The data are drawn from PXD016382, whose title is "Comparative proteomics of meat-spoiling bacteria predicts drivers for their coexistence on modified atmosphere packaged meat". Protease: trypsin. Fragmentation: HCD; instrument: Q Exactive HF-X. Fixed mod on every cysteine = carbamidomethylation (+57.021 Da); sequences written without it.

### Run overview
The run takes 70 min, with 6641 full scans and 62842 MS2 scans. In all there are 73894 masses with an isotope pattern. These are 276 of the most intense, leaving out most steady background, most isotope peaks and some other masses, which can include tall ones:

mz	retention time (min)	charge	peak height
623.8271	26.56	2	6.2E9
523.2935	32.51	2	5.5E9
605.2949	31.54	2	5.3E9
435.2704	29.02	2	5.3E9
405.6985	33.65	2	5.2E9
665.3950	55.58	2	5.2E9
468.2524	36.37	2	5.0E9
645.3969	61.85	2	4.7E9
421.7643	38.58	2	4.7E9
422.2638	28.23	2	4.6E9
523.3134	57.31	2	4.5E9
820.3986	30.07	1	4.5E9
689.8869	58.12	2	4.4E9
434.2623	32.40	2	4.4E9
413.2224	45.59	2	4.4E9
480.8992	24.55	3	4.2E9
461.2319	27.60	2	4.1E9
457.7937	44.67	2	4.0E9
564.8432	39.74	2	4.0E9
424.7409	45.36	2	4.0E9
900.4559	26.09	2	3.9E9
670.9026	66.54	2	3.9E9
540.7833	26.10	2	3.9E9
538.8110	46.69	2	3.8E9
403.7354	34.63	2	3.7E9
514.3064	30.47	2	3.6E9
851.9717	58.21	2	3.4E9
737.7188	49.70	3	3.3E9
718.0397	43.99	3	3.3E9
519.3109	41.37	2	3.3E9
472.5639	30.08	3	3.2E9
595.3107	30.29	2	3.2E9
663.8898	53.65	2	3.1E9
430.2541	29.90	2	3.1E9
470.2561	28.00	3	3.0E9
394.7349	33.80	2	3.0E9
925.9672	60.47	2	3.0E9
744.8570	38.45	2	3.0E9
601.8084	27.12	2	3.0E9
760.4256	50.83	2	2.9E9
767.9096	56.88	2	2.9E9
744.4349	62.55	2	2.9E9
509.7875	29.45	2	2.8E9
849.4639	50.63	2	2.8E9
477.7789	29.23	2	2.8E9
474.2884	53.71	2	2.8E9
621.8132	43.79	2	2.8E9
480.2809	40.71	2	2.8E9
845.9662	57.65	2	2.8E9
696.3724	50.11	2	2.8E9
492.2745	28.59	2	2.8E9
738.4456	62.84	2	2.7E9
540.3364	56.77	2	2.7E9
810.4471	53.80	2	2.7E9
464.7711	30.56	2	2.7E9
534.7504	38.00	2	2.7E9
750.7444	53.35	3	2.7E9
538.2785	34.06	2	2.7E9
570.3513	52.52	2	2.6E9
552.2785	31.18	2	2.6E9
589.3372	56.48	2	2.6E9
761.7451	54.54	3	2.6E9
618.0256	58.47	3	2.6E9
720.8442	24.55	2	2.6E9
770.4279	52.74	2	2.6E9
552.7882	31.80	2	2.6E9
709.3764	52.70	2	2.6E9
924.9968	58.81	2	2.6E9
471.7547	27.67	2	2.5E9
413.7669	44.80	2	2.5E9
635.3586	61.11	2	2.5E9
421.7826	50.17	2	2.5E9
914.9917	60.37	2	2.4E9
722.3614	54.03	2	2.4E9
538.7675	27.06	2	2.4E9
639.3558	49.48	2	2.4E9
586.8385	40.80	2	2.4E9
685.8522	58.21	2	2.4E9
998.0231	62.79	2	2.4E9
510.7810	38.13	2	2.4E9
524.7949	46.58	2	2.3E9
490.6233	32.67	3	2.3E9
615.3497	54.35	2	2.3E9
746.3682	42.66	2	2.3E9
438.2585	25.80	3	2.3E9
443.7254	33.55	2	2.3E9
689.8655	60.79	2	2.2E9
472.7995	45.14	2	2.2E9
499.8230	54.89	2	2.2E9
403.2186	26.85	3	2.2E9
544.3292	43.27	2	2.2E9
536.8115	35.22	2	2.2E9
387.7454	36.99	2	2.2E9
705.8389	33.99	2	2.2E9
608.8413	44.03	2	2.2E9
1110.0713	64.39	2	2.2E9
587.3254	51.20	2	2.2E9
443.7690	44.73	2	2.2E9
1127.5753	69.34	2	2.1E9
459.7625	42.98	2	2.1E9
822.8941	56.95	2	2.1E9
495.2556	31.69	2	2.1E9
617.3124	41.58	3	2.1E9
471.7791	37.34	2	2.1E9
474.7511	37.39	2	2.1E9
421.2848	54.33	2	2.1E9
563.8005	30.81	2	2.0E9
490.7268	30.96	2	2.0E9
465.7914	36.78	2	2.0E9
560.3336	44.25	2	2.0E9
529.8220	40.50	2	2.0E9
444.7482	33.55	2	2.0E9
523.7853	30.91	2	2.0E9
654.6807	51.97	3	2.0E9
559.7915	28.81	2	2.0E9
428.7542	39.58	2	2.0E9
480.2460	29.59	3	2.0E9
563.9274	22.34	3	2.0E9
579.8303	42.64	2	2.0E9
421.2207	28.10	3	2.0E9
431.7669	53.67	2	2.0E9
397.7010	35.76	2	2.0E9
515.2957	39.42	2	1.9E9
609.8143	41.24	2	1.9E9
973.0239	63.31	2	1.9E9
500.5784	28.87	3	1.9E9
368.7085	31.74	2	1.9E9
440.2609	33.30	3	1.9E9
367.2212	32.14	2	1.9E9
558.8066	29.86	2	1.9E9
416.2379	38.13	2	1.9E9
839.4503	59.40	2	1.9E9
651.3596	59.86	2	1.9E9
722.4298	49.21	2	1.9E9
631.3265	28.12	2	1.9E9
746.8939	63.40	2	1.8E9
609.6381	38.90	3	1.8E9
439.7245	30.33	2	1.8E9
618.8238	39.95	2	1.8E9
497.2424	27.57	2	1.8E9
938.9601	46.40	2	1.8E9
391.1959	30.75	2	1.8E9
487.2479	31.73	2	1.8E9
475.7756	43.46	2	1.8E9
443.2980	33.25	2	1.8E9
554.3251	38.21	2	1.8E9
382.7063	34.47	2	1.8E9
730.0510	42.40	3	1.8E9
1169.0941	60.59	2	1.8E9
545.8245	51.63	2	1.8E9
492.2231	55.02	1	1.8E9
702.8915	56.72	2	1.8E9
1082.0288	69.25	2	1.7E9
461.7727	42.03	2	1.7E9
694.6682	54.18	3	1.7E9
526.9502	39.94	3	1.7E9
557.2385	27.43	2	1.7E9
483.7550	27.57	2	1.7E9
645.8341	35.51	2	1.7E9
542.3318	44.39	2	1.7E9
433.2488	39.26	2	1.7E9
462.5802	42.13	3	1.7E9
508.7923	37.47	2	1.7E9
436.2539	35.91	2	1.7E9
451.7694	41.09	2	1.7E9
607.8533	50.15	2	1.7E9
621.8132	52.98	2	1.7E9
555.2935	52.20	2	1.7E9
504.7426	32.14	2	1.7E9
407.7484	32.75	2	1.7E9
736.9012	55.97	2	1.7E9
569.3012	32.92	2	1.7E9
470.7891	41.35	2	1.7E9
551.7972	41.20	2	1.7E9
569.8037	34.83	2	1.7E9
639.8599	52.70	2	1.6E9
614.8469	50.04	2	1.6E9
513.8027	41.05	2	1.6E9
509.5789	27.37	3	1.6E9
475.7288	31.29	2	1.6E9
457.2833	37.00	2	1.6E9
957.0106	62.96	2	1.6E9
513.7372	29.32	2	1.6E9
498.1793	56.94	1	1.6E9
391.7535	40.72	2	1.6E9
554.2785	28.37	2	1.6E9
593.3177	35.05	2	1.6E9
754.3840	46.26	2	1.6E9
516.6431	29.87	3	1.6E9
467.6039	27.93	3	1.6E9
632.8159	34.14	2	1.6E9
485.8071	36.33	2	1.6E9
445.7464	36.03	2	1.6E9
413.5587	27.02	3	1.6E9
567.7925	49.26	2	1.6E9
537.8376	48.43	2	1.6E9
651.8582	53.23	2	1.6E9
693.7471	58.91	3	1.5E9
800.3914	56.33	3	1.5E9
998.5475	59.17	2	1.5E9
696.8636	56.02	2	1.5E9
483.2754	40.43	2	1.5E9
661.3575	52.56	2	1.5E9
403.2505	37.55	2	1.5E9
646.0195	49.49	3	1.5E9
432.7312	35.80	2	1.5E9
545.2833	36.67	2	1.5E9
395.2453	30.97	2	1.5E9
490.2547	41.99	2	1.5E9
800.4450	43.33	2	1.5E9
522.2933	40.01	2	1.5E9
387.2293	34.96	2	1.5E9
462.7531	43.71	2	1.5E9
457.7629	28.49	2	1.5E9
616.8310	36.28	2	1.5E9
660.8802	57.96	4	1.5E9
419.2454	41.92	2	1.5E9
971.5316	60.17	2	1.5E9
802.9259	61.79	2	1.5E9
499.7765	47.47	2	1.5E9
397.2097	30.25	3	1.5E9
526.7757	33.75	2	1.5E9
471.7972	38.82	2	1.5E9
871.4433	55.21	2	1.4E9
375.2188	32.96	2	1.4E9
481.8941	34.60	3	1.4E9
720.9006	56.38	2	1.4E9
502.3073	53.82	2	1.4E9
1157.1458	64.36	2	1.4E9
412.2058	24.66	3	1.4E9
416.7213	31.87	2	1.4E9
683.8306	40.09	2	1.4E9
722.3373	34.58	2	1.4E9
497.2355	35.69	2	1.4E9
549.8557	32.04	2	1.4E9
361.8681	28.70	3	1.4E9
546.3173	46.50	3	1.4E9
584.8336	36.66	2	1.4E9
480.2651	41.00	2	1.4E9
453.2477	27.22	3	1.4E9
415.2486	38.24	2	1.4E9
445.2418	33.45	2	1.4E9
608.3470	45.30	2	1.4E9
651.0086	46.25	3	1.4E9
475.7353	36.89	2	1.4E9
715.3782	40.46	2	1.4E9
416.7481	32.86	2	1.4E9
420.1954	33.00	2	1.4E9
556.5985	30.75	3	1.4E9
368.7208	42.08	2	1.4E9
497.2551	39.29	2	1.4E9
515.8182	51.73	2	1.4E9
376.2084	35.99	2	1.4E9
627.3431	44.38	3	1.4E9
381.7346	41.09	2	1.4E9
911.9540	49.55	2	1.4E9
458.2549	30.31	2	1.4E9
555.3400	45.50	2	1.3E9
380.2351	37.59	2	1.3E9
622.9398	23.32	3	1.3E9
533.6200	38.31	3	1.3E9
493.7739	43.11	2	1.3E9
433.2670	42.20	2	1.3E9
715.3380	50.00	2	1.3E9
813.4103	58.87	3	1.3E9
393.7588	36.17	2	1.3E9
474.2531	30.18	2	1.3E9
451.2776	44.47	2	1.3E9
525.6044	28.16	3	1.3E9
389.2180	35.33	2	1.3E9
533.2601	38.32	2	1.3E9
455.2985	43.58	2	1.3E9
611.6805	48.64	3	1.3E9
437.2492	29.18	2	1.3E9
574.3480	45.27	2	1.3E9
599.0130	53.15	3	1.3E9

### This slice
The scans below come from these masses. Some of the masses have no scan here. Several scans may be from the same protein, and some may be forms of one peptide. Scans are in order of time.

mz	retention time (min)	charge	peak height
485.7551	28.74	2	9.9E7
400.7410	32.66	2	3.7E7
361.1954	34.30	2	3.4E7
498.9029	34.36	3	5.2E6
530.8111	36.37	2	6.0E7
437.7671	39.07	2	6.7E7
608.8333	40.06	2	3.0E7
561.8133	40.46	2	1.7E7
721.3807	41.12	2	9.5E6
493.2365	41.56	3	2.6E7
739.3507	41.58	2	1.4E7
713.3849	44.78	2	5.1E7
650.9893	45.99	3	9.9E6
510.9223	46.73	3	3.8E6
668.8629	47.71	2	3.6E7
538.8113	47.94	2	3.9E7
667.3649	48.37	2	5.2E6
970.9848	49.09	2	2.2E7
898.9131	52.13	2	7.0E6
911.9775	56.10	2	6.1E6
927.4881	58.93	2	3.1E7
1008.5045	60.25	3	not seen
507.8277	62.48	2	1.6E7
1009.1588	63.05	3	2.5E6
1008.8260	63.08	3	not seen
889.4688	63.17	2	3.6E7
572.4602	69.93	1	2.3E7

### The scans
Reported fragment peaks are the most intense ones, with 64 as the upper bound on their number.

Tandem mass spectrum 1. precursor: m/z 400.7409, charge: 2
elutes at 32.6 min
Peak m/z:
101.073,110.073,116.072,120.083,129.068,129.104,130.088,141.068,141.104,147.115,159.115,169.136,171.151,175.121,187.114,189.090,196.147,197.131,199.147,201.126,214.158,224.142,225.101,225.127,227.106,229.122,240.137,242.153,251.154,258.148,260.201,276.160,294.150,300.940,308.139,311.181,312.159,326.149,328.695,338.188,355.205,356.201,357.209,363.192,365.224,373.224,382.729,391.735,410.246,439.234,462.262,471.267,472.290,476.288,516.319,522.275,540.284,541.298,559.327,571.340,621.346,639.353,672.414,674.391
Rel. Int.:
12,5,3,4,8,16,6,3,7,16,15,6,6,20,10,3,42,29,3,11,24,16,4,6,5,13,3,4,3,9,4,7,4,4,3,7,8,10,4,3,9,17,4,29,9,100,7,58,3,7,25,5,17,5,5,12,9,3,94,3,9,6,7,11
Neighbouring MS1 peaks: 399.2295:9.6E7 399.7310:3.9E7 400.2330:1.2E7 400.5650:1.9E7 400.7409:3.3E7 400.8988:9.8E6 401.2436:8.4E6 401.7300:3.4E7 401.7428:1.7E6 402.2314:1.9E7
Fragment ions:
175.12,y1
373.22,y3
472.29,y4
559.33,y5
672.41,y6
242.15,b2
356.20,y3-NH3
224.14,b2-H2O
225.13,b2-NH3
312.16,b3-NH3
410.25,b4-H2O
101.07,a1
214.16,a2
391.74,precursor-H2O++
169.14,int VP-CO
197.13,int VP
201.13,int LS
Suggested sequence: QLSVPTR
Confidence in the match: highly likely, 90%
Next best: none close
Source protein: Alanine--glyoxylate aminotransferase family protein (RAK27_04655, A0AAW9JQS2)
Another precursor seems to contribute: TSHITVVVSEK/3 at m/z 400.56, with y1 147.12, b2 189.09, y2 276.16, b3 326.15, y3 363.19, b4 439.23, y4 462.26, b5 540.28, b6 639.35

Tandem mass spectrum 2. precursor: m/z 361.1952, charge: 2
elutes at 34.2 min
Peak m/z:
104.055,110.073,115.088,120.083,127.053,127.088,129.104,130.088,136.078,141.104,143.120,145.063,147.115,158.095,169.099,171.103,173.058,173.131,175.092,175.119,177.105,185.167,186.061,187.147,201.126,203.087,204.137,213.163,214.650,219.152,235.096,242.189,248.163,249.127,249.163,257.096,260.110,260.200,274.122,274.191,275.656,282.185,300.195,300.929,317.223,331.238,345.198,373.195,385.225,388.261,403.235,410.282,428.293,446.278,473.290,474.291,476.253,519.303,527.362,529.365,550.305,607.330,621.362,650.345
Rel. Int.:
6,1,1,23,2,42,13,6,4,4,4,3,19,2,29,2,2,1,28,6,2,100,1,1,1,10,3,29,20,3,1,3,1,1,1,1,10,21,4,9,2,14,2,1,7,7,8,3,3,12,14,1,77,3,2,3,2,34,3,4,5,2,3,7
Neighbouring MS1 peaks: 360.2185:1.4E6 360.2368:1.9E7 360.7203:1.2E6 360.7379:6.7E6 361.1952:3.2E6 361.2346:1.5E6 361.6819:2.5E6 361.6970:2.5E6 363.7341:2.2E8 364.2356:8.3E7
Fragment ions:
147.12,y1
260.20,y2
317.22,y3
388.26,y4
519.30,y5
650.35,y6
203.09,b2
129.10,y1-H2O
130.09,y1-NH3
242.19,y2-H2O
300.20,y3-NH3
175.09,a2
260.11,int MAG
373.20,int MAGI
104.06,imm M
Suggested sequence: AMMAGIK
Confidence in the match: almost certain, 99%
Next best: none close
Source protein: Alanine--glyoxylate aminotransferase family protein (RAK27_04655, A0AAW9JQS2)

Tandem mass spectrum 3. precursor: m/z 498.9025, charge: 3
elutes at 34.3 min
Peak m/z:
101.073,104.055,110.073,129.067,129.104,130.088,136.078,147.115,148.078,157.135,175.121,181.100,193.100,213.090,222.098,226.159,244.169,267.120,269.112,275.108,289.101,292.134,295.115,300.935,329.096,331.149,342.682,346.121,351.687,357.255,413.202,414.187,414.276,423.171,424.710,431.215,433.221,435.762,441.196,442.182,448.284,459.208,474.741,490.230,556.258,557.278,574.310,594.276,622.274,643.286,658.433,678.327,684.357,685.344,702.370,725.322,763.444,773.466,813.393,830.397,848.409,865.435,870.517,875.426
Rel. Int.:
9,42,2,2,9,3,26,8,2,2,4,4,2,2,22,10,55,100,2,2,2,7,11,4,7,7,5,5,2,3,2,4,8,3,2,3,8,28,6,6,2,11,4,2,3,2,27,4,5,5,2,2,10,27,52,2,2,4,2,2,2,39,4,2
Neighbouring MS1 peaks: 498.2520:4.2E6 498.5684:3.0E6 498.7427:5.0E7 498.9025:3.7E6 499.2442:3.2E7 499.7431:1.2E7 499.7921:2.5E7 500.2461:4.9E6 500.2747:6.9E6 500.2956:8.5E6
Fragment ions:
175.12,y1
556.26,y4
643.29,y5
813.39,y7
292.13,b2
148.08,y2-NH3++
275.11,b2-NH3
101.07,imm Q
104.06,imm M
110.07,imm H
136.08,imm Y
Suggested sequence: YQM(ox)ELGLSDEHR at M+1
Confidence in the match: about even, 40%
Next best: none close
Source protein: Alanine--glyoxylate aminotransferase family protein (RAK27_04655, A0AAW9JQS2), if the peptide is right

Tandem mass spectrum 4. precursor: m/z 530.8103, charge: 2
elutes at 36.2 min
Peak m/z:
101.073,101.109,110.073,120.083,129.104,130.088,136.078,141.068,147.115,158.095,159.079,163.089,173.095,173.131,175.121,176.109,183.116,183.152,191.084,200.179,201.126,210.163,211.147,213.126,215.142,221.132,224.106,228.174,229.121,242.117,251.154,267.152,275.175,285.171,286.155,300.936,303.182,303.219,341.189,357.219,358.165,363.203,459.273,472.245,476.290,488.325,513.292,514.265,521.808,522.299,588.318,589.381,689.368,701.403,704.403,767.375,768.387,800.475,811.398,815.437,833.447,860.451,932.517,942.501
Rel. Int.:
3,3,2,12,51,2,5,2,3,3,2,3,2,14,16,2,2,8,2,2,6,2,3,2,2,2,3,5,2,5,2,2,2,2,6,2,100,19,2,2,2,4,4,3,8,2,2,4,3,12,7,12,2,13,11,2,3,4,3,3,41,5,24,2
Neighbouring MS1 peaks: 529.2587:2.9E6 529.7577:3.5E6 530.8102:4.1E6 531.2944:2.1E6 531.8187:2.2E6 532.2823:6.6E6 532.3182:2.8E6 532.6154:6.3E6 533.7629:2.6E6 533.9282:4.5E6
Fragment ions:
175.12,y1
363.20,y3
476.29,y4
589.38,y5
704.40,y6
833.45,y7
932.52,y8
228.17,b2
357.22,b3
472.25,b4
158.10,y1-NH3
815.44,y7-H2O
210.16,b2-H2O
211.15,b2-NH3
101.11,a1
200.18,a2
521.81,precursor-H2O++
522.30,precursor-NH3++
358.17,int EDI
Suggested sequence: KVEDILTSR
Confidence in the match: almost certain, 99%
Next best: none close
Source protein: Alanine--glyoxylate aminotransferase family protein (RAK27_04655, A0AAW9JQS2)

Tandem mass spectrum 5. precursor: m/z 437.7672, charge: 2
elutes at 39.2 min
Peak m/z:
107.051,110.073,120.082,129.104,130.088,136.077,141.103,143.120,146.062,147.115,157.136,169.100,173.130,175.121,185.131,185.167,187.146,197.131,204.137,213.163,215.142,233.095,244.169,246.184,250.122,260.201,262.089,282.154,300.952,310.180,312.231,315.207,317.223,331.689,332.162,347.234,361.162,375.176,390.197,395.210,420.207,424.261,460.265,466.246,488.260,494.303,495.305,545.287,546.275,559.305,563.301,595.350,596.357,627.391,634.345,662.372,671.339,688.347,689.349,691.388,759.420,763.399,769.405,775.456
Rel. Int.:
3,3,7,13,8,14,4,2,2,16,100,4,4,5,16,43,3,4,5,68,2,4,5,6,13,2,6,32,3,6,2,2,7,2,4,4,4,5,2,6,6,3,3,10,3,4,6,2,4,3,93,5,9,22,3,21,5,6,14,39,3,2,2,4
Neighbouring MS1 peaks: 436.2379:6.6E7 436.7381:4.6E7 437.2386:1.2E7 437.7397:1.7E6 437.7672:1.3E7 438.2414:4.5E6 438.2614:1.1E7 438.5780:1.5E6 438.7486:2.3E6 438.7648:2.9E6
Fragment ions:
175.12,y1
395.21,y3
466.25,y4
563.30,y5
282.15,y5++
662.37,y6
331.69,y6++
775.46,y7
213.16,b2
312.23,b3
546.28,y5-NH3
185.17,a2
141.10,int PA-CO
169.10,int PA
197.13,int VP
136.08,imm Y
Suggested sequence: VLVPAYGR
Confidence in the match: almost certain, 99%
Next best: none close
Source protein: Alanine--glyoxylate aminotransferase family protein (RAK27_04655, A0AAW9JQS2)

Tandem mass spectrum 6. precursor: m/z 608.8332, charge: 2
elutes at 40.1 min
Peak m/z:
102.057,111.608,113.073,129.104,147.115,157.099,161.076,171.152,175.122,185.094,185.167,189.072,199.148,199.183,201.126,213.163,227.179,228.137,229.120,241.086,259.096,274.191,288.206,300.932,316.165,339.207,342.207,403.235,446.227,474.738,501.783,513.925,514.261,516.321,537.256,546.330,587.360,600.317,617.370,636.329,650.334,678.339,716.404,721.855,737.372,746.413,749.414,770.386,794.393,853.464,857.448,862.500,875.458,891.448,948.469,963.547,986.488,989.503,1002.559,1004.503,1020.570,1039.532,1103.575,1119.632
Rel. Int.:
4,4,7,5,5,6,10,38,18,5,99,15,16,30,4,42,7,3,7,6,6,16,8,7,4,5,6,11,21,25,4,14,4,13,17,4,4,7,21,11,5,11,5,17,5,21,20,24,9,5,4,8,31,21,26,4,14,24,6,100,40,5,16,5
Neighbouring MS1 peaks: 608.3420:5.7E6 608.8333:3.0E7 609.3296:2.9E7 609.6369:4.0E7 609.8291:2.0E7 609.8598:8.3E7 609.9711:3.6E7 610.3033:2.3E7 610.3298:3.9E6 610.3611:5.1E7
Fragment ions:
175.12,y1
274.19,y2
403.24,y3
516.32,y4
617.37,y5
746.41,y6
875.46,y7
1004.50,y8
1103.58,y9
213.16,b2
342.21,b3
857.45,y7-H2O
986.49,y8-H2O
185.17,a2
600.32,precursor-NH3++
201.13,int VE-CO
229.12,int VE
241.09,int EE-H2O
259.10,int EE
102.06,imm E
Suggested sequence: IVEEETLEVR
Confidence in the match: almost certain, 99%
Next best: none close
Source protein: Alanine--glyoxylate aminotransferase family protein (RAK27_04655, A0AAW9JQS2)
Another precursor seems to contribute: VGIGPGSICTTR/2 at m/z 609.32, with b2 157.10, y4 537.26, y5 650.33, y6 737.37, y7 794.39, y8 891.45, y9 948.47

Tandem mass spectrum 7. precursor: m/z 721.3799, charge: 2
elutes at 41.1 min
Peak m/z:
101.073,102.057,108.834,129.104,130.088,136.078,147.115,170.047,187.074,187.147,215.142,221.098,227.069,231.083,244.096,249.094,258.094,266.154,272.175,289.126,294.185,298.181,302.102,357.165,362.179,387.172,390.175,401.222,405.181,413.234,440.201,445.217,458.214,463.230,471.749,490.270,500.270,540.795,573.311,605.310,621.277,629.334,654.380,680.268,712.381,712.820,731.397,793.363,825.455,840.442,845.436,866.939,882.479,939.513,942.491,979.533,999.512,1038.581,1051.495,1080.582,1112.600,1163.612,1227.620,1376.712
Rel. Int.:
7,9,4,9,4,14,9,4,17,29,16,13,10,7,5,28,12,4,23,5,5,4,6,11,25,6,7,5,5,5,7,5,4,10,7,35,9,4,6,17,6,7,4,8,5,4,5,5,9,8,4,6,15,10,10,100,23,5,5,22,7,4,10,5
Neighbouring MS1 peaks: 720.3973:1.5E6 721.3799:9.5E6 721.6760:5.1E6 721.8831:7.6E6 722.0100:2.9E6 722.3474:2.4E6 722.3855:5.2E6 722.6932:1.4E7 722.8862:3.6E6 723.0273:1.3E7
Fragment ions:
272.18,y2
401.22,y3
629.33,y5
825.46,y7
413.23,y7++
882.48,y8
979.53,y9
490.27,y9++
1080.58,y10
540.80,y10++
1227.62,y11
215.14,b2
362.18,b3
463.23,b4
605.31,y11-H2O++
298.18,b3-CH4SO
445.22,b4-H2O
187.15,a2
712.38,precursor-H2O++
221.10,int M(ox)T-CO
231.08,int M(ox)T-H2O
249.09,int M(ox)T
102.06,imm E
Suggested sequence: TIM(ox)TPGPVEVEPR
Confidence in the match: almost certain, 99%
Next best: none close
Source protein: Alanine--glyoxylate aminotransferase family protein (RAK27_04655, A0AAW9JQS2)

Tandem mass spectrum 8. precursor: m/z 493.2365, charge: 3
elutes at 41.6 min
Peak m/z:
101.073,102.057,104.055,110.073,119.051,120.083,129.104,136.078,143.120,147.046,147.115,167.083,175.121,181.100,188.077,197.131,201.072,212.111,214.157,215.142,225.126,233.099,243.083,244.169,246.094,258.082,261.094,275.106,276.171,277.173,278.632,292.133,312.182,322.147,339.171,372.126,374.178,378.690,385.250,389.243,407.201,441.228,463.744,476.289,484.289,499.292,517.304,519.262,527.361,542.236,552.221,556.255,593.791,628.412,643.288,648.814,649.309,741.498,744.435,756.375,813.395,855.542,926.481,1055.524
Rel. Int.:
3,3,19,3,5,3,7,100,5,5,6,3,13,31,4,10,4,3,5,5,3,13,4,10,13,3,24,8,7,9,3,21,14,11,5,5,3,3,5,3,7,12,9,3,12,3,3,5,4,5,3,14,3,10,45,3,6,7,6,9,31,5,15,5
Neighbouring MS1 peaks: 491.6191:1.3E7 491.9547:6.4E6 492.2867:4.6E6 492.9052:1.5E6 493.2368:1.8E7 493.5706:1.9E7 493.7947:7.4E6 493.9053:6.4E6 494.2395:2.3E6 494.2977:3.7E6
Fragment ions:
175.12,y1
312.18,y2
441.23,y3
556.26,y4
278.63,y4++
643.29,y5
322.15,y5++
756.38,y6
378.69,y6++
813.40,y7
407.20,y7++
926.48,y8
463.74,y8++
1055.52,y9
593.79,y10++
292.13,b2
552.22,b4
212.11,y3-H2O++
519.26,y9-H2O++
648.81,y11-H2O++
649.31,y11-NH3++
275.11,b2-NH3
233.10,int ME-CO
243.08,int ME-H2O
261.09,int ME
374.18,int MEL
101.07,imm Q
102.06,imm E
104.06,imm M
110.07,imm H
136.08,imm Y
Suggested sequence: YQMELGLSDEHR
Confidence in the match: almost certain, 99%
Next best: none close
Source protein: Alanine--glyoxylate aminotransferase family protein (RAK27_04655, A0AAW9JQS2)

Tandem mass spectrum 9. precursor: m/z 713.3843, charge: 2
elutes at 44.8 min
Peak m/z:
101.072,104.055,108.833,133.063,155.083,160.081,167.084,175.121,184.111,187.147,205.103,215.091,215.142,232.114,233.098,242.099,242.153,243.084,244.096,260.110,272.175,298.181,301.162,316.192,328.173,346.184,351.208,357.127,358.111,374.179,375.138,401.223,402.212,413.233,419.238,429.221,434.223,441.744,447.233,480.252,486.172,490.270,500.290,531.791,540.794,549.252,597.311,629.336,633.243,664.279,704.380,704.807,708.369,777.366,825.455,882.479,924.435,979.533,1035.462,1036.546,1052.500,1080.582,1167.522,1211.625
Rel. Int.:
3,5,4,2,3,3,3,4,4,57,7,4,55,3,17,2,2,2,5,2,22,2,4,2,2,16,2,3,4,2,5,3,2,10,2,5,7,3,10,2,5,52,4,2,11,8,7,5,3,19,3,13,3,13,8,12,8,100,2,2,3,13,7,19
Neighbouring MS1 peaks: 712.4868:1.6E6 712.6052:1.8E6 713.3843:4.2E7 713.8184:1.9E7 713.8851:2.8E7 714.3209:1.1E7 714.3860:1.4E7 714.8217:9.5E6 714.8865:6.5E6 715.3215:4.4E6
Against scan 7, this peptide measures about 15.99 Da lighter. The peaks in common include that scan's y5, y7, y7++, y8, y9, y9++, y10 and y10++. Moved by the same mass: that scan's b3 to 346.18, b4 to 447.23, y11 to 1211.63.
Fragment ions:
175.12,y1
272.18,y2
401.22,y3
500.29,y4
629.34,y5
825.46,y7
413.23,y7++
882.48,y8
441.74,y8++
979.53,y9
490.27,y9++
1080.58,y10
540.79,y10++
1211.63,y11
215.14,b2
346.18,b3
447.23,b4
531.79,y10-H2O++
597.31,y11-H2O++
328.17,b3-H2O
429.22,b4-H2O
187.15,a2
419.24,a4
704.38,precursor-H2O++
155.08,int PG
205.10,int MT-CO
233.10,int MT
351.21,int PGPV
480.25,int PGPVE
104.06,imm M
Suggested sequence: TIMTPGPVEVEPR
Confidence in the match: almost certain, 99%
Next best: none close
Source protein: Alanine--glyoxylate aminotransferase family protein (RAK27_04655, A0AAW9JQS2)

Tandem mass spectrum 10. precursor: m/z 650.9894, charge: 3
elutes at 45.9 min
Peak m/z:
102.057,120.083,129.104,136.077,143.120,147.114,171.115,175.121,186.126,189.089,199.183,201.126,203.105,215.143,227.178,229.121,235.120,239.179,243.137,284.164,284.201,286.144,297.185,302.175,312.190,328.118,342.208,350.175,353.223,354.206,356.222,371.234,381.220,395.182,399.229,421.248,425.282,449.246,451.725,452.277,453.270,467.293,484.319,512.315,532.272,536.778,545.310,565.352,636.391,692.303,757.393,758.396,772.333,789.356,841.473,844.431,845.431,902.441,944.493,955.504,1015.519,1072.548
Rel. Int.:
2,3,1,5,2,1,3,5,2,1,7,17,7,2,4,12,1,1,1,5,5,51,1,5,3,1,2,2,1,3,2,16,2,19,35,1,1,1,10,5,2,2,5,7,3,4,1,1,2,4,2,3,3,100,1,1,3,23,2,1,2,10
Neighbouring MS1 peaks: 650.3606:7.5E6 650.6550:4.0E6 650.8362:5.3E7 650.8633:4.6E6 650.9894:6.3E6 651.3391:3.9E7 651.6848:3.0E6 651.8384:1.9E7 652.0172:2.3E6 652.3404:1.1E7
Fragment ions:
147.11,y1
565.35,y5
636.39,y6
955.50,y9
129.10,y1-H2O
201.13,y2-NH3
902.44,y17-NH3++
328.12,b3-H2O
102.06,a1
189.09,a2
120.08,imm F
136.08,imm Y
Suggested sequence: ESEYSTGLQDGFAIPHAK at M+1
Confidence in the match: about even, 60%
Next best: none close
Source protein: PTS sugar transporter subunit IIA (RAK27_10710, A0AAW9JV31), if the peptide is right

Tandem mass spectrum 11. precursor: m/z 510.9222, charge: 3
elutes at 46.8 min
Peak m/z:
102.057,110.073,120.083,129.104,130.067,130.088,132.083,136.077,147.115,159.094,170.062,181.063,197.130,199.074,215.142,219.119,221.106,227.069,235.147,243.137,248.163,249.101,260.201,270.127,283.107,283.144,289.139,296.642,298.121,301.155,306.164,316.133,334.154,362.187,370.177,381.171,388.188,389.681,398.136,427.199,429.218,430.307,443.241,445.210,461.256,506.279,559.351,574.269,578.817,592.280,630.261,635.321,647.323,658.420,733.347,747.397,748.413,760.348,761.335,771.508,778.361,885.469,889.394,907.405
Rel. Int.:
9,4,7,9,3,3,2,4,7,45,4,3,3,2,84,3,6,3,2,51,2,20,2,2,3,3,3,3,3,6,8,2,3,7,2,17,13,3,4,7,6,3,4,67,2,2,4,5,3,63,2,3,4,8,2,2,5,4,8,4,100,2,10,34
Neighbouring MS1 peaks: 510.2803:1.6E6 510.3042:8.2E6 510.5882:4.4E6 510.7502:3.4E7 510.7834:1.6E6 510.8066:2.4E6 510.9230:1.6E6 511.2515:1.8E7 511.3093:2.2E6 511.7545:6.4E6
Fragment ions:
506.28,y4
635.32,y5
748.41,y6
885.47,y7
443.24,y7++
578.82,y10++
227.07,b2-H2O
102.06,a1
110.07,imm H
Suggested sequence: EDEGTLHLEMLSR at M+1
Confidence in the match: about even, 55%
Next best: none close
Source protein: PTS sugar transporter subunit IIA (RAK27_10710, A0AAW9JV31), if the peptide is right

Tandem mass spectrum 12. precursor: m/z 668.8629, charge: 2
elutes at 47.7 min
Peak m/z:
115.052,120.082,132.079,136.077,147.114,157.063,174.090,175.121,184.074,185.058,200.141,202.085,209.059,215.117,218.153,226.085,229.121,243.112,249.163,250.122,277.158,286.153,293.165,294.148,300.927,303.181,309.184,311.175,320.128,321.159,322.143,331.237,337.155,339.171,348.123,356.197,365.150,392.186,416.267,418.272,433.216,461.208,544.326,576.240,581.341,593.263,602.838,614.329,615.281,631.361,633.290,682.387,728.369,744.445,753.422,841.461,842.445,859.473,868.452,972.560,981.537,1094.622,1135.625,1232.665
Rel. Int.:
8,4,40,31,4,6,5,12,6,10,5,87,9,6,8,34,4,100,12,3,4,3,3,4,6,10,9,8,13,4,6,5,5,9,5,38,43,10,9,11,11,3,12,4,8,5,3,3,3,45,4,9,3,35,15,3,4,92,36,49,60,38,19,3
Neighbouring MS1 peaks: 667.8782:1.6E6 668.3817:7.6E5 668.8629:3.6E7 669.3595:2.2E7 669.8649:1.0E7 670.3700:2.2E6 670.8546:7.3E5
Fragment ions:
175.12,y1
303.18,y2
416.27,y3
544.33,y4
631.36,y5
744.45,y6
859.47,y7
972.56,y8
1135.63,y9
202.09,b2
365.15,b3
593.26,b5
286.15,y2-NH3
614.33,y5-NH3
841.46,y7-H2O
842.45,y7-NH3
184.07,b2-H2O
185.06,b2-NH3
348.12,b3-NH3
461.21,b4-NH3
576.24,b5-NH3
174.09,a2
337.16,a3
229.12,int LD
249.16,int YL-CO
277.16,int YL
392.19,int YLD
136.08,imm Y
Suggested sequence: SNYLDLSQIQR
Confidence in the match: highly likely, 90%
Next best: none close
Source protein: Alanine--glyoxylate aminotransferase family protein (RAK27_04655, A0AAW9JQS2)

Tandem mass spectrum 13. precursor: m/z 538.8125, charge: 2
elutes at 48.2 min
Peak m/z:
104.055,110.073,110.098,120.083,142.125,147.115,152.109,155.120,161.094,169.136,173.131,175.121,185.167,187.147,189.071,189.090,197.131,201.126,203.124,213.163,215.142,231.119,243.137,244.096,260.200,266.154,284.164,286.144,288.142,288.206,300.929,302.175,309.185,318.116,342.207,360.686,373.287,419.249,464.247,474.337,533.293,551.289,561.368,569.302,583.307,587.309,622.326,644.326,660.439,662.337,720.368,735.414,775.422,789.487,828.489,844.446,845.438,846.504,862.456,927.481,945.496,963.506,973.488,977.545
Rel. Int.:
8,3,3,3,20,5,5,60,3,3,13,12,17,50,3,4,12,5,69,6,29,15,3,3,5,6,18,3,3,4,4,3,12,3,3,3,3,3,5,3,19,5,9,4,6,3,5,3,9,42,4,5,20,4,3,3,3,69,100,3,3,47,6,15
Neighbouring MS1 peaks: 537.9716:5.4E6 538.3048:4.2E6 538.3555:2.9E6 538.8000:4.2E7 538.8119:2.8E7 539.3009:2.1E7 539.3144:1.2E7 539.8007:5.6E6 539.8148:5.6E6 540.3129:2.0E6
Fragment ions:
147.12,y1
260.20,y2
373.29,y3
474.34,y4
561.37,y5
660.44,y6
789.49,y7
846.50,y8
977.55,y9
231.12,b2
288.14,b3
828.49,y8-H2O
203.12,a2
286.14,int GEV
318.12,int MGE
104.06,imm M
Suggested sequence: VMGEVSTLLK
Confidence in the match: almost certain, 99%
Next best: none close
Source protein: Alanine--glyoxylate aminotransferase family protein (RAK27_04655, A0AAW9JQS2)
Another precursor seems to contribute: ITSIENMIR/2 at m/z 538.80, with y1 175.12, b2 215.14, y2 288.21, b3 302.18, y3 419.25, y4 533.29, y5 662.34, y6 775.42, y7 862.46, y8 963.51

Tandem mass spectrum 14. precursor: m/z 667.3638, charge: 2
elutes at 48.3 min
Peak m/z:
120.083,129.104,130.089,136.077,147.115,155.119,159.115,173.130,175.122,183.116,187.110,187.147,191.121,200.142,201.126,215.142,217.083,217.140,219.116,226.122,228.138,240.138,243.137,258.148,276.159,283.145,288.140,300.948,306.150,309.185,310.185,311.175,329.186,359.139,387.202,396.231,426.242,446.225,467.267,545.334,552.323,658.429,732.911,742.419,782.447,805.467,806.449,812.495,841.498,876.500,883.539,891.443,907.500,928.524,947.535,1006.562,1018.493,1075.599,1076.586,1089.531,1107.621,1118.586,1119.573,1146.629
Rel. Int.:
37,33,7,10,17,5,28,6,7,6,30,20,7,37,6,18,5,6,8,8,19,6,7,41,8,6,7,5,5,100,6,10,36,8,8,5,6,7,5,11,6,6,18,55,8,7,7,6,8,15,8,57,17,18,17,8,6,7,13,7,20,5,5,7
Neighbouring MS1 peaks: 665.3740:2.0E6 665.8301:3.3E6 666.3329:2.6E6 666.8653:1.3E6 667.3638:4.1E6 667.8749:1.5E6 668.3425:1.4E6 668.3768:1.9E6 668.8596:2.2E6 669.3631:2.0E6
Fragment ions:
147.12,y1
276.16,y2
545.33,y5
658.43,y6
805.47,y7
876.50,y8
947.54,y9
1076.59,y10
258.15,b3
129.10,y1-H2O
130.09,y1-NH3
812.50,y8-CH4SO
883.54,y9-CH4SO
240.14,b3-H2O
Suggested sequence: SGLEAAM(ox)LGLVEK
Confidence in the match: highly likely, 90%
Next best: none close
Source protein: Alanine--glyoxylate aminotransferase family protein (RAK27_04655, A0AAW9JQS2)
Another precursor seems to contribute: NITVTTTFGPGVK/2 at m/z 667.88, with b2 228.14, b3 329.19, y8 806.45, y9 907.50, y11 1107.62

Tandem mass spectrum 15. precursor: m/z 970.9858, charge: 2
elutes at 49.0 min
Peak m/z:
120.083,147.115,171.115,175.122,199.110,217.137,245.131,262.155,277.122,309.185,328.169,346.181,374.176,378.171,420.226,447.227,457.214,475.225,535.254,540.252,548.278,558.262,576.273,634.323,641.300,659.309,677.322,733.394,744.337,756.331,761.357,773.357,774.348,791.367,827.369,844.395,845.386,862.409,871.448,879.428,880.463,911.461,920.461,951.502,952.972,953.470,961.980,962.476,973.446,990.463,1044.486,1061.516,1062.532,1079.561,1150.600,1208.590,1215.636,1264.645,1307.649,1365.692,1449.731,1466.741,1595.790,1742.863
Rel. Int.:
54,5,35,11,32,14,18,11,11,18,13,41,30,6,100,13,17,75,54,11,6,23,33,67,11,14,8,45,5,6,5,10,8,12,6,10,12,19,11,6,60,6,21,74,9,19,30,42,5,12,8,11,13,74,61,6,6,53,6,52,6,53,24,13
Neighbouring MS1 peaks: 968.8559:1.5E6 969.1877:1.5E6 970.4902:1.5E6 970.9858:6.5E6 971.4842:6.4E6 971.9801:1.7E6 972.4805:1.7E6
Fragment ions:
175.12,y1
262.16,y2
420.23,y4
535.25,y5
634.32,y6
733.39,y7
880.46,y8
951.50,y9
1079.56,y10
1150.60,y11
1264.65,y12
1365.69,y13
1466.74,y14
1595.79,y15
1742.86,y16
920.46,y17++
199.11,b2
346.18,b3
475.23,b4
576.27,b5
677.32,b6
791.37,b7
862.41,b8
990.46,b9
1307.65,b12
1062.53,y10-NH3
911.46,y17-H2O++
328.17,b3-H2O
457.21,b4-H2O
558.26,b5-H2O
659.31,b6-H2O
773.36,b7-H2O
774.35,b7-NH3
844.40,b8-H2O
845.39,b8-NH3
973.45,b9-NH3
1044.49,b10-NH3
171.12,a2
447.23,a4
548.28,a5
961.98,precursor-H2O++
962.48,precursor-NH3++
217.14,int PF-CO
245.13,int PF
277.12,int FE
374.18,int PFE
378.17,int FET
120.08,imm F
Suggested sequence: TPFETTNAQAFVVDGTSR
Confidence in the match: almost certain, 99%
Next best: none close
Source protein: Alanine--glyoxylate aminotransferase family protein (RAK27_04655, A0AAW9JQS2)

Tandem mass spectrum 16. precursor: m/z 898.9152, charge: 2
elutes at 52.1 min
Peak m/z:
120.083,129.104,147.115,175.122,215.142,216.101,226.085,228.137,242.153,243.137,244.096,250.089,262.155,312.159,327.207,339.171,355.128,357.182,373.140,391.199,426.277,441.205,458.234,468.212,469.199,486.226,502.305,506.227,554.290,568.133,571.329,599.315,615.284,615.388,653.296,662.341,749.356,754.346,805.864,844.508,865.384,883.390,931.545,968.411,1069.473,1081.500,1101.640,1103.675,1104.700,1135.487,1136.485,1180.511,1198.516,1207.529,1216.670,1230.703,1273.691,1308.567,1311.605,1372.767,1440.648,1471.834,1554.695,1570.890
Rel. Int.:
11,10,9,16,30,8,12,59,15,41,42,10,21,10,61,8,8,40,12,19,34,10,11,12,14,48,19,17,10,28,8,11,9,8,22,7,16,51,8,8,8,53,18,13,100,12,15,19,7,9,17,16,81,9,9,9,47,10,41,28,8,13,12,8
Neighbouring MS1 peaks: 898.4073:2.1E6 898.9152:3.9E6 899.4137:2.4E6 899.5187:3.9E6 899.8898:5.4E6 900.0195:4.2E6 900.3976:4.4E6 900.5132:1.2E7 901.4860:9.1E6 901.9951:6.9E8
Fragment ions:
175.12,y1
262.16,y2
391.20,y3
506.23,y4
653.30,y5
754.35,y6
883.39,y7
1069.47,y8
1198.52,y9
1311.61,y10
1440.65,y11
1554.70,y12
243.14,b2
357.18,b3
486.23,b4
599.32,b5
865.38,y7-H2O
1180.51,y9-H2O
339.17,b3-H2O
468.21,b4-H2O
469.20,b4-NH3
215.14,a2
458.23,a4
216.10,int EN-CO
226.09,int EN-H2O
244.10,int EN
355.13,int ENE-H2O
373.14,int ENE
120.08,imm F
Suggested sequence: LENELEWETFDESR
Confidence in the match: almost certain, 99%
Next best: none close
Source protein: PTS sugar transporter subunit IIA (RAK27_10710, A0AAW9JV31)
Another precursor seems to contribute: VQVVVGDGLSSAAIGANIK/2 at m/z 899.52, with y1 147.12, b2 228.14, b3 327.21, b4 426.28, y5 502.31, y6 615.39, y12 1101.64, y13 1216.67, y14 1273.69, y15 1372.77, y16 1471.83

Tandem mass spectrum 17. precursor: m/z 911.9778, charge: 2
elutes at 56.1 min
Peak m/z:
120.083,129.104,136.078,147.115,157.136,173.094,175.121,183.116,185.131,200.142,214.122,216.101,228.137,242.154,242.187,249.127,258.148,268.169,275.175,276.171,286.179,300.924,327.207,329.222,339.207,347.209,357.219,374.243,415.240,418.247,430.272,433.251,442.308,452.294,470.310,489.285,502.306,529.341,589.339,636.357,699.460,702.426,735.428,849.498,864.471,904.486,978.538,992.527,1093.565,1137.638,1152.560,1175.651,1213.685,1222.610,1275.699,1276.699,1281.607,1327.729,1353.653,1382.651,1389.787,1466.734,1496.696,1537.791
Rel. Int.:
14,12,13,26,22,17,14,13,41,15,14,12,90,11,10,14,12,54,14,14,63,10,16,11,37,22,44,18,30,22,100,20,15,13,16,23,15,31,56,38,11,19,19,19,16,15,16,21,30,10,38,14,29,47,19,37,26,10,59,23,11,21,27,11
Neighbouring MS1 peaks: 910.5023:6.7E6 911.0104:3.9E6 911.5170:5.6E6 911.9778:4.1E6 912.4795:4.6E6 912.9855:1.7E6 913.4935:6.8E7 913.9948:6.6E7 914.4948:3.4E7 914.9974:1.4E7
Fragment ions:
147.12,y1
275.18,y2
374.24,y3
502.31,y4
589.34,y5
702.43,y6
849.50,y7
978.54,y8
1093.57,y9
1222.61,y10
1353.65,y11
1466.73,y12
185.13,b2
286.18,b3
357.22,b4
129.10,y1-H2O
258.15,y2-NH3
268.17,b3-H2O
339.21,b4-H2O
452.29,b5-H2O
157.14,a2
329.22,a4
173.09,int AT
200.14,int QV-CO
216.10,int SQ
228.14,int QV
120.08,imm F
Suggested sequence: LATALMEDEFISQVQK
Confidence in the match: almost certain, 99%
Next best: none close
Source protein: PTS sugar transporter subunit IIA (RAK27_10710, A0AAW9JV31)
Another precursor seems to contribute: ALTFITDSSSVAVVPSVK/2 at m/z 911.01, with y4 430.27, b4 433.25, y5 529.34, y13 1275.70

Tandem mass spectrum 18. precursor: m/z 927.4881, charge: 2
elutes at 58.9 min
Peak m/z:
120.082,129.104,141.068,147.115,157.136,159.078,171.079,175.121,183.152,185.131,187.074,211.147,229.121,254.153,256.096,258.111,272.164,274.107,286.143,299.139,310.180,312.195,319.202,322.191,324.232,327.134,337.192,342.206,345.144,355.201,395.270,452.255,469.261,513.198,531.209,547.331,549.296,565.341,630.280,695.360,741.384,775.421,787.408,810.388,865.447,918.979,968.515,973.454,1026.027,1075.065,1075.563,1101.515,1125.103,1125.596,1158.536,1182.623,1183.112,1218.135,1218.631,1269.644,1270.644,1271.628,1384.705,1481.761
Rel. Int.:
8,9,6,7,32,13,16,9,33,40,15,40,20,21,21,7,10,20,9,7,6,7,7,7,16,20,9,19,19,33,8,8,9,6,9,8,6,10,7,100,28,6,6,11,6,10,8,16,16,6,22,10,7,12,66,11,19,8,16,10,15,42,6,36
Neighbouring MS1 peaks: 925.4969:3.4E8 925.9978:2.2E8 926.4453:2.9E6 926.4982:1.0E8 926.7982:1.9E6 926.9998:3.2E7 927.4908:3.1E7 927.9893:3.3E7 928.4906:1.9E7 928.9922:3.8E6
Fragment ions:
175.12,y1
322.19,y2
469.26,y3
695.36,y5
810.39,y6
973.45,y7
1101.52,y8
1158.54,y9
1271.63,y10
1384.71,y11
1481.76,y12
741.38,y12++
185.13,b2
272.16,b3
254.15,b3-H2O
355.20,b4-H2O
452.26,b5-H2O
565.34,b6-H2O
157.14,a2
918.98,precursor-NH3++
183.15,int PI-CO
211.15,int PI
286.14,int STP
312.20,int TPI
324.23,int PII
120.08,imm F
Suggested sequence: ALSTPIIGQYDPEFFR
Confidence in the match: almost certain, 99%
Next best: none close
Source protein: Alanine--glyoxylate aminotransferase family protein (RAK27_04655, A0AAW9JQS2)

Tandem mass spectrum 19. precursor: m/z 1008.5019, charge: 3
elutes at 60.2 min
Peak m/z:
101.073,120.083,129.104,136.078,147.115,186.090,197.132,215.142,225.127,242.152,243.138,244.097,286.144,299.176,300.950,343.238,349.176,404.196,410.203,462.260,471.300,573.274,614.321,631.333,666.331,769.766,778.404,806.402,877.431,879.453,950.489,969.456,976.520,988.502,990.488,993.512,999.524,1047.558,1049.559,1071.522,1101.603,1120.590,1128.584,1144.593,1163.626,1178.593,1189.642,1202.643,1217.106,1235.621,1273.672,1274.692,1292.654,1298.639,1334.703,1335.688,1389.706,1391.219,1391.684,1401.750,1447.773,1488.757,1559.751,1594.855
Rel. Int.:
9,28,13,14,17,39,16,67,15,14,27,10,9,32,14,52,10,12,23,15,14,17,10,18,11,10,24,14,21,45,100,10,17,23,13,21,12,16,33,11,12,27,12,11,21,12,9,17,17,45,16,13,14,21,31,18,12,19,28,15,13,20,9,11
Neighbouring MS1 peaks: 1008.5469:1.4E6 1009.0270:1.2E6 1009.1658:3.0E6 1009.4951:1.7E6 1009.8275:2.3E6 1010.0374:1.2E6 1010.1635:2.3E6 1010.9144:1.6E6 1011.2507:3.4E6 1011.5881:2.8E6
Fragment ions:
147.12,y1
343.24,y3
471.30,y5
631.33,y6
778.40,y7
879.45,y8
950.49,y9
1049.56,y10
1120.59,y11
1235.62,y12
1334.70,y13
1447.77,y14
1594.86,y15
1217.11,y22++
1298.64,y23++
243.14,b2
129.10,y1-H2O
999.52,y19-H2O++
1128.58,y21-NH3++
225.13,b2-H2O
573.27,b5-H2O
215.14,a2
186.09,int GQ
197.13,int PV
242.15,int AVA
244.10,int EN
286.14,int VDA
299.18,int IGQ
101.07,imm Q
120.08,imm F
136.08,imm Y
Suggested sequence: EIGQYCQENGHLFLVDAVATFCGAPVK
Confidence in the match: almost certain, 99%
Next best: none close
Source protein: Alanine--glyoxylate aminotransferase family protein (RAK27_04655, A0AAW9JQS2)

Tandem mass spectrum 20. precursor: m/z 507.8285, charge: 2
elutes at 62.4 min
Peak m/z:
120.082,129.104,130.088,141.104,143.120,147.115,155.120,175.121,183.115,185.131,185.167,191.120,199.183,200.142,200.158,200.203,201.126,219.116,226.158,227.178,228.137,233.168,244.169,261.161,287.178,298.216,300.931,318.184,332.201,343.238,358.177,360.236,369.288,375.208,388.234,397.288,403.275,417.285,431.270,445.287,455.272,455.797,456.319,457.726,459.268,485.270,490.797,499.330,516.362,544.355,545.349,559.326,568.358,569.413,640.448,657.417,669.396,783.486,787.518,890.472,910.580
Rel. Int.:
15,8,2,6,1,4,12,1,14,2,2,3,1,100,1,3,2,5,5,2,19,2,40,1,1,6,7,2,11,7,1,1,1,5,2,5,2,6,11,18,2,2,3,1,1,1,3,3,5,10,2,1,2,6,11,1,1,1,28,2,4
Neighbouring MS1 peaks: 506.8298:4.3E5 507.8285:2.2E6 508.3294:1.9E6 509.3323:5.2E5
Fragment ions:
147.12,y1
244.17,y2
343.24,y3
456.32,y4
569.41,y5
640.45,y6
787.52,y7
228.14,b2
375.21,b3
559.33,b5
129.10,y1-H2O
130.09,y1-NH3
226.16,y2-H2O
358.18,b3-NH3
200.14,a2
185.13,int AL
191.12,int FA-CO
199.18,int LL-CO
219.12,int FA
227.18,int LL
233.17,int IF-CO
261.16,int IF
298.22,int ALL
332.20,int IFA
397.29,int ALLV
445.29,int IFAL
120.08,imm F
Suggested sequence: NIFALLVPK
Confidence in the match: almost certain, 99%
Next best: none close
Source protein: PTS sugar transporter subunit IIA (RAK27_10710, A0AAW9JV31)

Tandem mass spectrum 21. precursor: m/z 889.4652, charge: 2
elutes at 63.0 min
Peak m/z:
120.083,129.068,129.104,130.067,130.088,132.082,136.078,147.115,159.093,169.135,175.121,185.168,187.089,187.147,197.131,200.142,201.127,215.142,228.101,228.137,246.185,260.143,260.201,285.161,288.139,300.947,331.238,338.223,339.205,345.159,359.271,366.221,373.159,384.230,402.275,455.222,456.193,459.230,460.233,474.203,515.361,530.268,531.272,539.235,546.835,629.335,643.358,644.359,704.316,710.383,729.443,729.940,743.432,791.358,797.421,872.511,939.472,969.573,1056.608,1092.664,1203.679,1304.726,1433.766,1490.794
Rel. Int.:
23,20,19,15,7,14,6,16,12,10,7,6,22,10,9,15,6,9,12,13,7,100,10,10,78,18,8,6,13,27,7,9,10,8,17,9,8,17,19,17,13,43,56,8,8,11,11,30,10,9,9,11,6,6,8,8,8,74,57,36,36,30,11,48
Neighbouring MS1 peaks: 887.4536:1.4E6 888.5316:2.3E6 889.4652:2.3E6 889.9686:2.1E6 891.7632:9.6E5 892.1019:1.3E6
Fragment ions:
147.12,y1
260.20,y2
331.24,y3
402.28,y4
515.36,y5
872.51,y8
969.57,y9
1056.61,y10
1203.68,y11
1304.73,y12
1433.77,y13
1490.79,y14
288.14,b2
345.16,b3
474.20,b4
129.10,y1-H2O
130.09,y1-NH3
644.36,y12-NH3++
456.19,b4-H2O
704.32,b6-H2O
260.14,a2
455.22,int PEEV
120.08,imm F
159.09,imm W
Suggested sequence: TWGETFSPEEVIAAIK
Confidence in the match: almost certain, 99%
Next best: none close
Source protein: Alanine--glyoxylate aminotransferase family protein (RAK27_04655, A0AAW9JQS2)

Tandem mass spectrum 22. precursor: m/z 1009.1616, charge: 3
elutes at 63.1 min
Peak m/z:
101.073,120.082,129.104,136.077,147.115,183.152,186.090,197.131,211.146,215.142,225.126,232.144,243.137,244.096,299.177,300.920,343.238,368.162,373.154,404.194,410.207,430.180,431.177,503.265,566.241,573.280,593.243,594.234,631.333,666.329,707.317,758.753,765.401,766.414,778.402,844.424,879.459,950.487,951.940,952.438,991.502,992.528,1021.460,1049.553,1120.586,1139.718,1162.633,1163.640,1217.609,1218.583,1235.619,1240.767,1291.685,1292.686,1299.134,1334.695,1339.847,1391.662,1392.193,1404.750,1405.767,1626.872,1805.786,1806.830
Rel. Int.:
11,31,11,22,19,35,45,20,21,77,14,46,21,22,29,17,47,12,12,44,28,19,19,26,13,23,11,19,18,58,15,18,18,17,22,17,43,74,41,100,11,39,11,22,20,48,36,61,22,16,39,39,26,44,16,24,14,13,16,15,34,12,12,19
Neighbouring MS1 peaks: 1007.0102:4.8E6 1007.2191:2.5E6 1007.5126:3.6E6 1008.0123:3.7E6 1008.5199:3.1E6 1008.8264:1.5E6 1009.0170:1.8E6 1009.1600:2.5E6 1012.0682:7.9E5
Fragment ions:
147.12,y1
343.24,y3
631.33,y6
778.40,y7
879.46,y8
950.49,y9
1049.55,y10
1120.59,y11
1235.62,y12
1334.70,y13
1299.13,y23++
1391.66,y25++
243.14,b2
129.10,y1-H2O
1217.61,y12-H2O
1218.58,y12-NH3
225.13,b2-H2O
410.21,b4-H2O
573.28,b5-H2O
215.14,a2
299.18,int IGQ
101.07,imm Q
120.08,imm F
136.08,imm Y
Suggested sequence: EIGQYCQEN(deam)GHLFLVDAVATFCGAPVK at M+1
Confidence in the match: highly likely, 85%
Next best: none close
Source protein: Alanine--glyoxylate aminotransferase family protein (RAK27_04655, A0AAW9JQS2)

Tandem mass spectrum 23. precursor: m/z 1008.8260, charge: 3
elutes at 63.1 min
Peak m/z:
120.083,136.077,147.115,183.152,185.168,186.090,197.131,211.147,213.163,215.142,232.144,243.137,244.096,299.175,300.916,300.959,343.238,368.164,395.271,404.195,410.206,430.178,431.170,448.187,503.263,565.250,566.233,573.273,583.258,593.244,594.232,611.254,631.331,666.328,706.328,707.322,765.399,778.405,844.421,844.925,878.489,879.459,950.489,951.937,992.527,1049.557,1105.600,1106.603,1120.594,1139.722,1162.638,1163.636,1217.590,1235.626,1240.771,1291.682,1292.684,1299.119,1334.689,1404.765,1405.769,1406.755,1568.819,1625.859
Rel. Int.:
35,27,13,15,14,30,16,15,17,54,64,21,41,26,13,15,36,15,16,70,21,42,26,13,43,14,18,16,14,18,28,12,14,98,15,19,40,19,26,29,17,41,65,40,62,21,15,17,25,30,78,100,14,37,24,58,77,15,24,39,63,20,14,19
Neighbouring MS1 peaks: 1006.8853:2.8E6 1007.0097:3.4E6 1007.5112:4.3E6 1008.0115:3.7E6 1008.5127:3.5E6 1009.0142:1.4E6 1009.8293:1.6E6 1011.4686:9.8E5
Compared with scan 19, the neutral mass is about 0.97 Da heavier. Recurring here: scan 19's y6, y7, y8, y9, y10, y11, y12 and y13. Shifted by that mass, divided by the ion's charge: scan 19's y22++ to 1217.59, y23++ to 1299.12.
Fragment ions:
147.12,y1
343.24,y3
631.33,y6
778.41,y7
879.46,y8
950.49,y9
1049.56,y10
1120.59,y11
1235.63,y12
1334.69,y13
1217.59,y22++
1299.12,y23++
243.14,b2
410.21,b4-H2O
573.27,b5-H2O
215.14,a2
299.18,int IGQ
120.08,imm F
136.08,imm Y
Suggested sequence: EIGQYCQEN(deam)GHLFLVDAVATFCGAPVK
Confidence in the match: more likely than not, 75%
Next best: none close
Source protein: Alanine--glyoxylate aminotransferase family protein (RAK27_04655, A0AAW9JQS2), if the peptide is right

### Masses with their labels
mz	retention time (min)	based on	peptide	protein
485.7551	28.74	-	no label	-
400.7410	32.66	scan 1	QLSVPTR	Alanine--glyoxylate aminotransferase family protein (A0AAW9JQS2)
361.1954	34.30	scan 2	AMMAGIK	Alanine--glyoxylate aminotransferase family protein (A0AAW9JQS2)
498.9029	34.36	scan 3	YQM(ox)ELGLSDEHR at M+1 (only a guess)	Alanine--glyoxylate aminotransferase family protein (A0AAW9JQS2), if the peptide is right
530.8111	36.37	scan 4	KVEDILTSR	Alanine--glyoxylate aminotransferase family protein (A0AAW9JQS2)
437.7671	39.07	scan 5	VLVPAYGR	Alanine--glyoxylate aminotransferase family protein (A0AAW9JQS2)
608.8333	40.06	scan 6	IVEEETLEVR	Alanine--glyoxylate aminotransferase family protein (A0AAW9JQS2)
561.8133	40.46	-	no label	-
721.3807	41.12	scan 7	TIM(ox)TPGPVEVEPR	Alanine--glyoxylate aminotransferase family protein (A0AAW9JQS2)
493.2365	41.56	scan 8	YQMELGLSDEHR	Alanine--glyoxylate aminotransferase family protein (A0AAW9JQS2)
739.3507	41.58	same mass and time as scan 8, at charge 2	YQMELGLSDEHR	Alanine--glyoxylate aminotransferase family protein (A0AAW9JQS2)
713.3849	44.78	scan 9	TIMTPGPVEVEPR	Alanine--glyoxylate aminotransferase family protein (A0AAW9JQS2)
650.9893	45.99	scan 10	ESEYSTGLQDGFAIPHAK at M+1 (uncertain)	PTS sugar transporter subunit IIA (A0AAW9JV31), if the peptide is right
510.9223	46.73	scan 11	EDEGTLHLEMLSR at M+1 (uncertain)	PTS sugar transporter subunit IIA (A0AAW9JV31), if the peptide is right
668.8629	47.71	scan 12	SNYLDLSQIQR	Alanine--glyoxylate aminotransferase family protein (A0AAW9JQS2)
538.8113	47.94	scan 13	VMGEVSTLLK	Alanine--glyoxylate aminotransferase family protein (A0AAW9JQS2)
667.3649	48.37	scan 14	SGLEAAM(ox)LGLVEK	Alanine--glyoxylate aminotransferase family protein (A0AAW9JQS2)
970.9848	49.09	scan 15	TPFETTNAQAFVVDGTSR	Alanine--glyoxylate aminotransferase family protein (A0AAW9JQS2)
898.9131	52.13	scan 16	LENELEWETFDESR	PTS sugar transporter subunit IIA (A0AAW9JV31)
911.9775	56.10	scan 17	LATALMEDEFISQVQK	PTS sugar transporter subunit IIA (A0AAW9JV31)
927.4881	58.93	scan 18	ALSTPIIGQYDPEFFR	Alanine--glyoxylate aminotransferase family protein (A0AAW9JQS2)
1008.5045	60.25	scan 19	EIGQYCQENGHLFLVDAVATFCGAPVK	Alanine--glyoxylate aminotransferase family protein (A0AAW9JQS2)
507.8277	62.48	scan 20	NIFALLVPK	PTS sugar transporter subunit IIA (A0AAW9JV31)
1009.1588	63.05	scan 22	EIGQYCQEN(deam)GHLFLVDAVATFCGAPVK at M+1	Alanine--glyoxylate aminotransferase family protein (A0AAW9JQS2)
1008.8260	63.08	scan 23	EIGQYCQEN(deam)GHLFLVDAVATFCGAPVK (uncertain)	Alanine--glyoxylate aminotransferase family protein (A0AAW9JQS2), if the peptide is right
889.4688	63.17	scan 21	TWGETFSPEEVIAAIK	Alanine--glyoxylate aminotransferase family protein (A0AAW9JQS2)
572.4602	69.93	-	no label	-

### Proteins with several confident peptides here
- Scans 1, 2, 4, 5, 6, 7, 8, 9, 12, 13, 14, 15, 18, 19, 21 and 22: 14 peptides of Alanine--glyoxylate aminotransferase family protein (RAK27_04655, A0AAW9JQS2). These scans cover residues 4-23, 27-83, 87-94, 116-131, 155-181, 212-232, 239-249, 275-284 and 294-300 of its 404 residues. Scans 3 and 23 may belong here too.
- Scans 16, 17 and 20: 3 peptides of PTS sugar transporter subunit IIA (RAK27_10710, A0AAW9JV31). These scans cover residues 79-92, 95-103 and 117-132 of its 153 residues. Scans 10 and 11 may belong here too.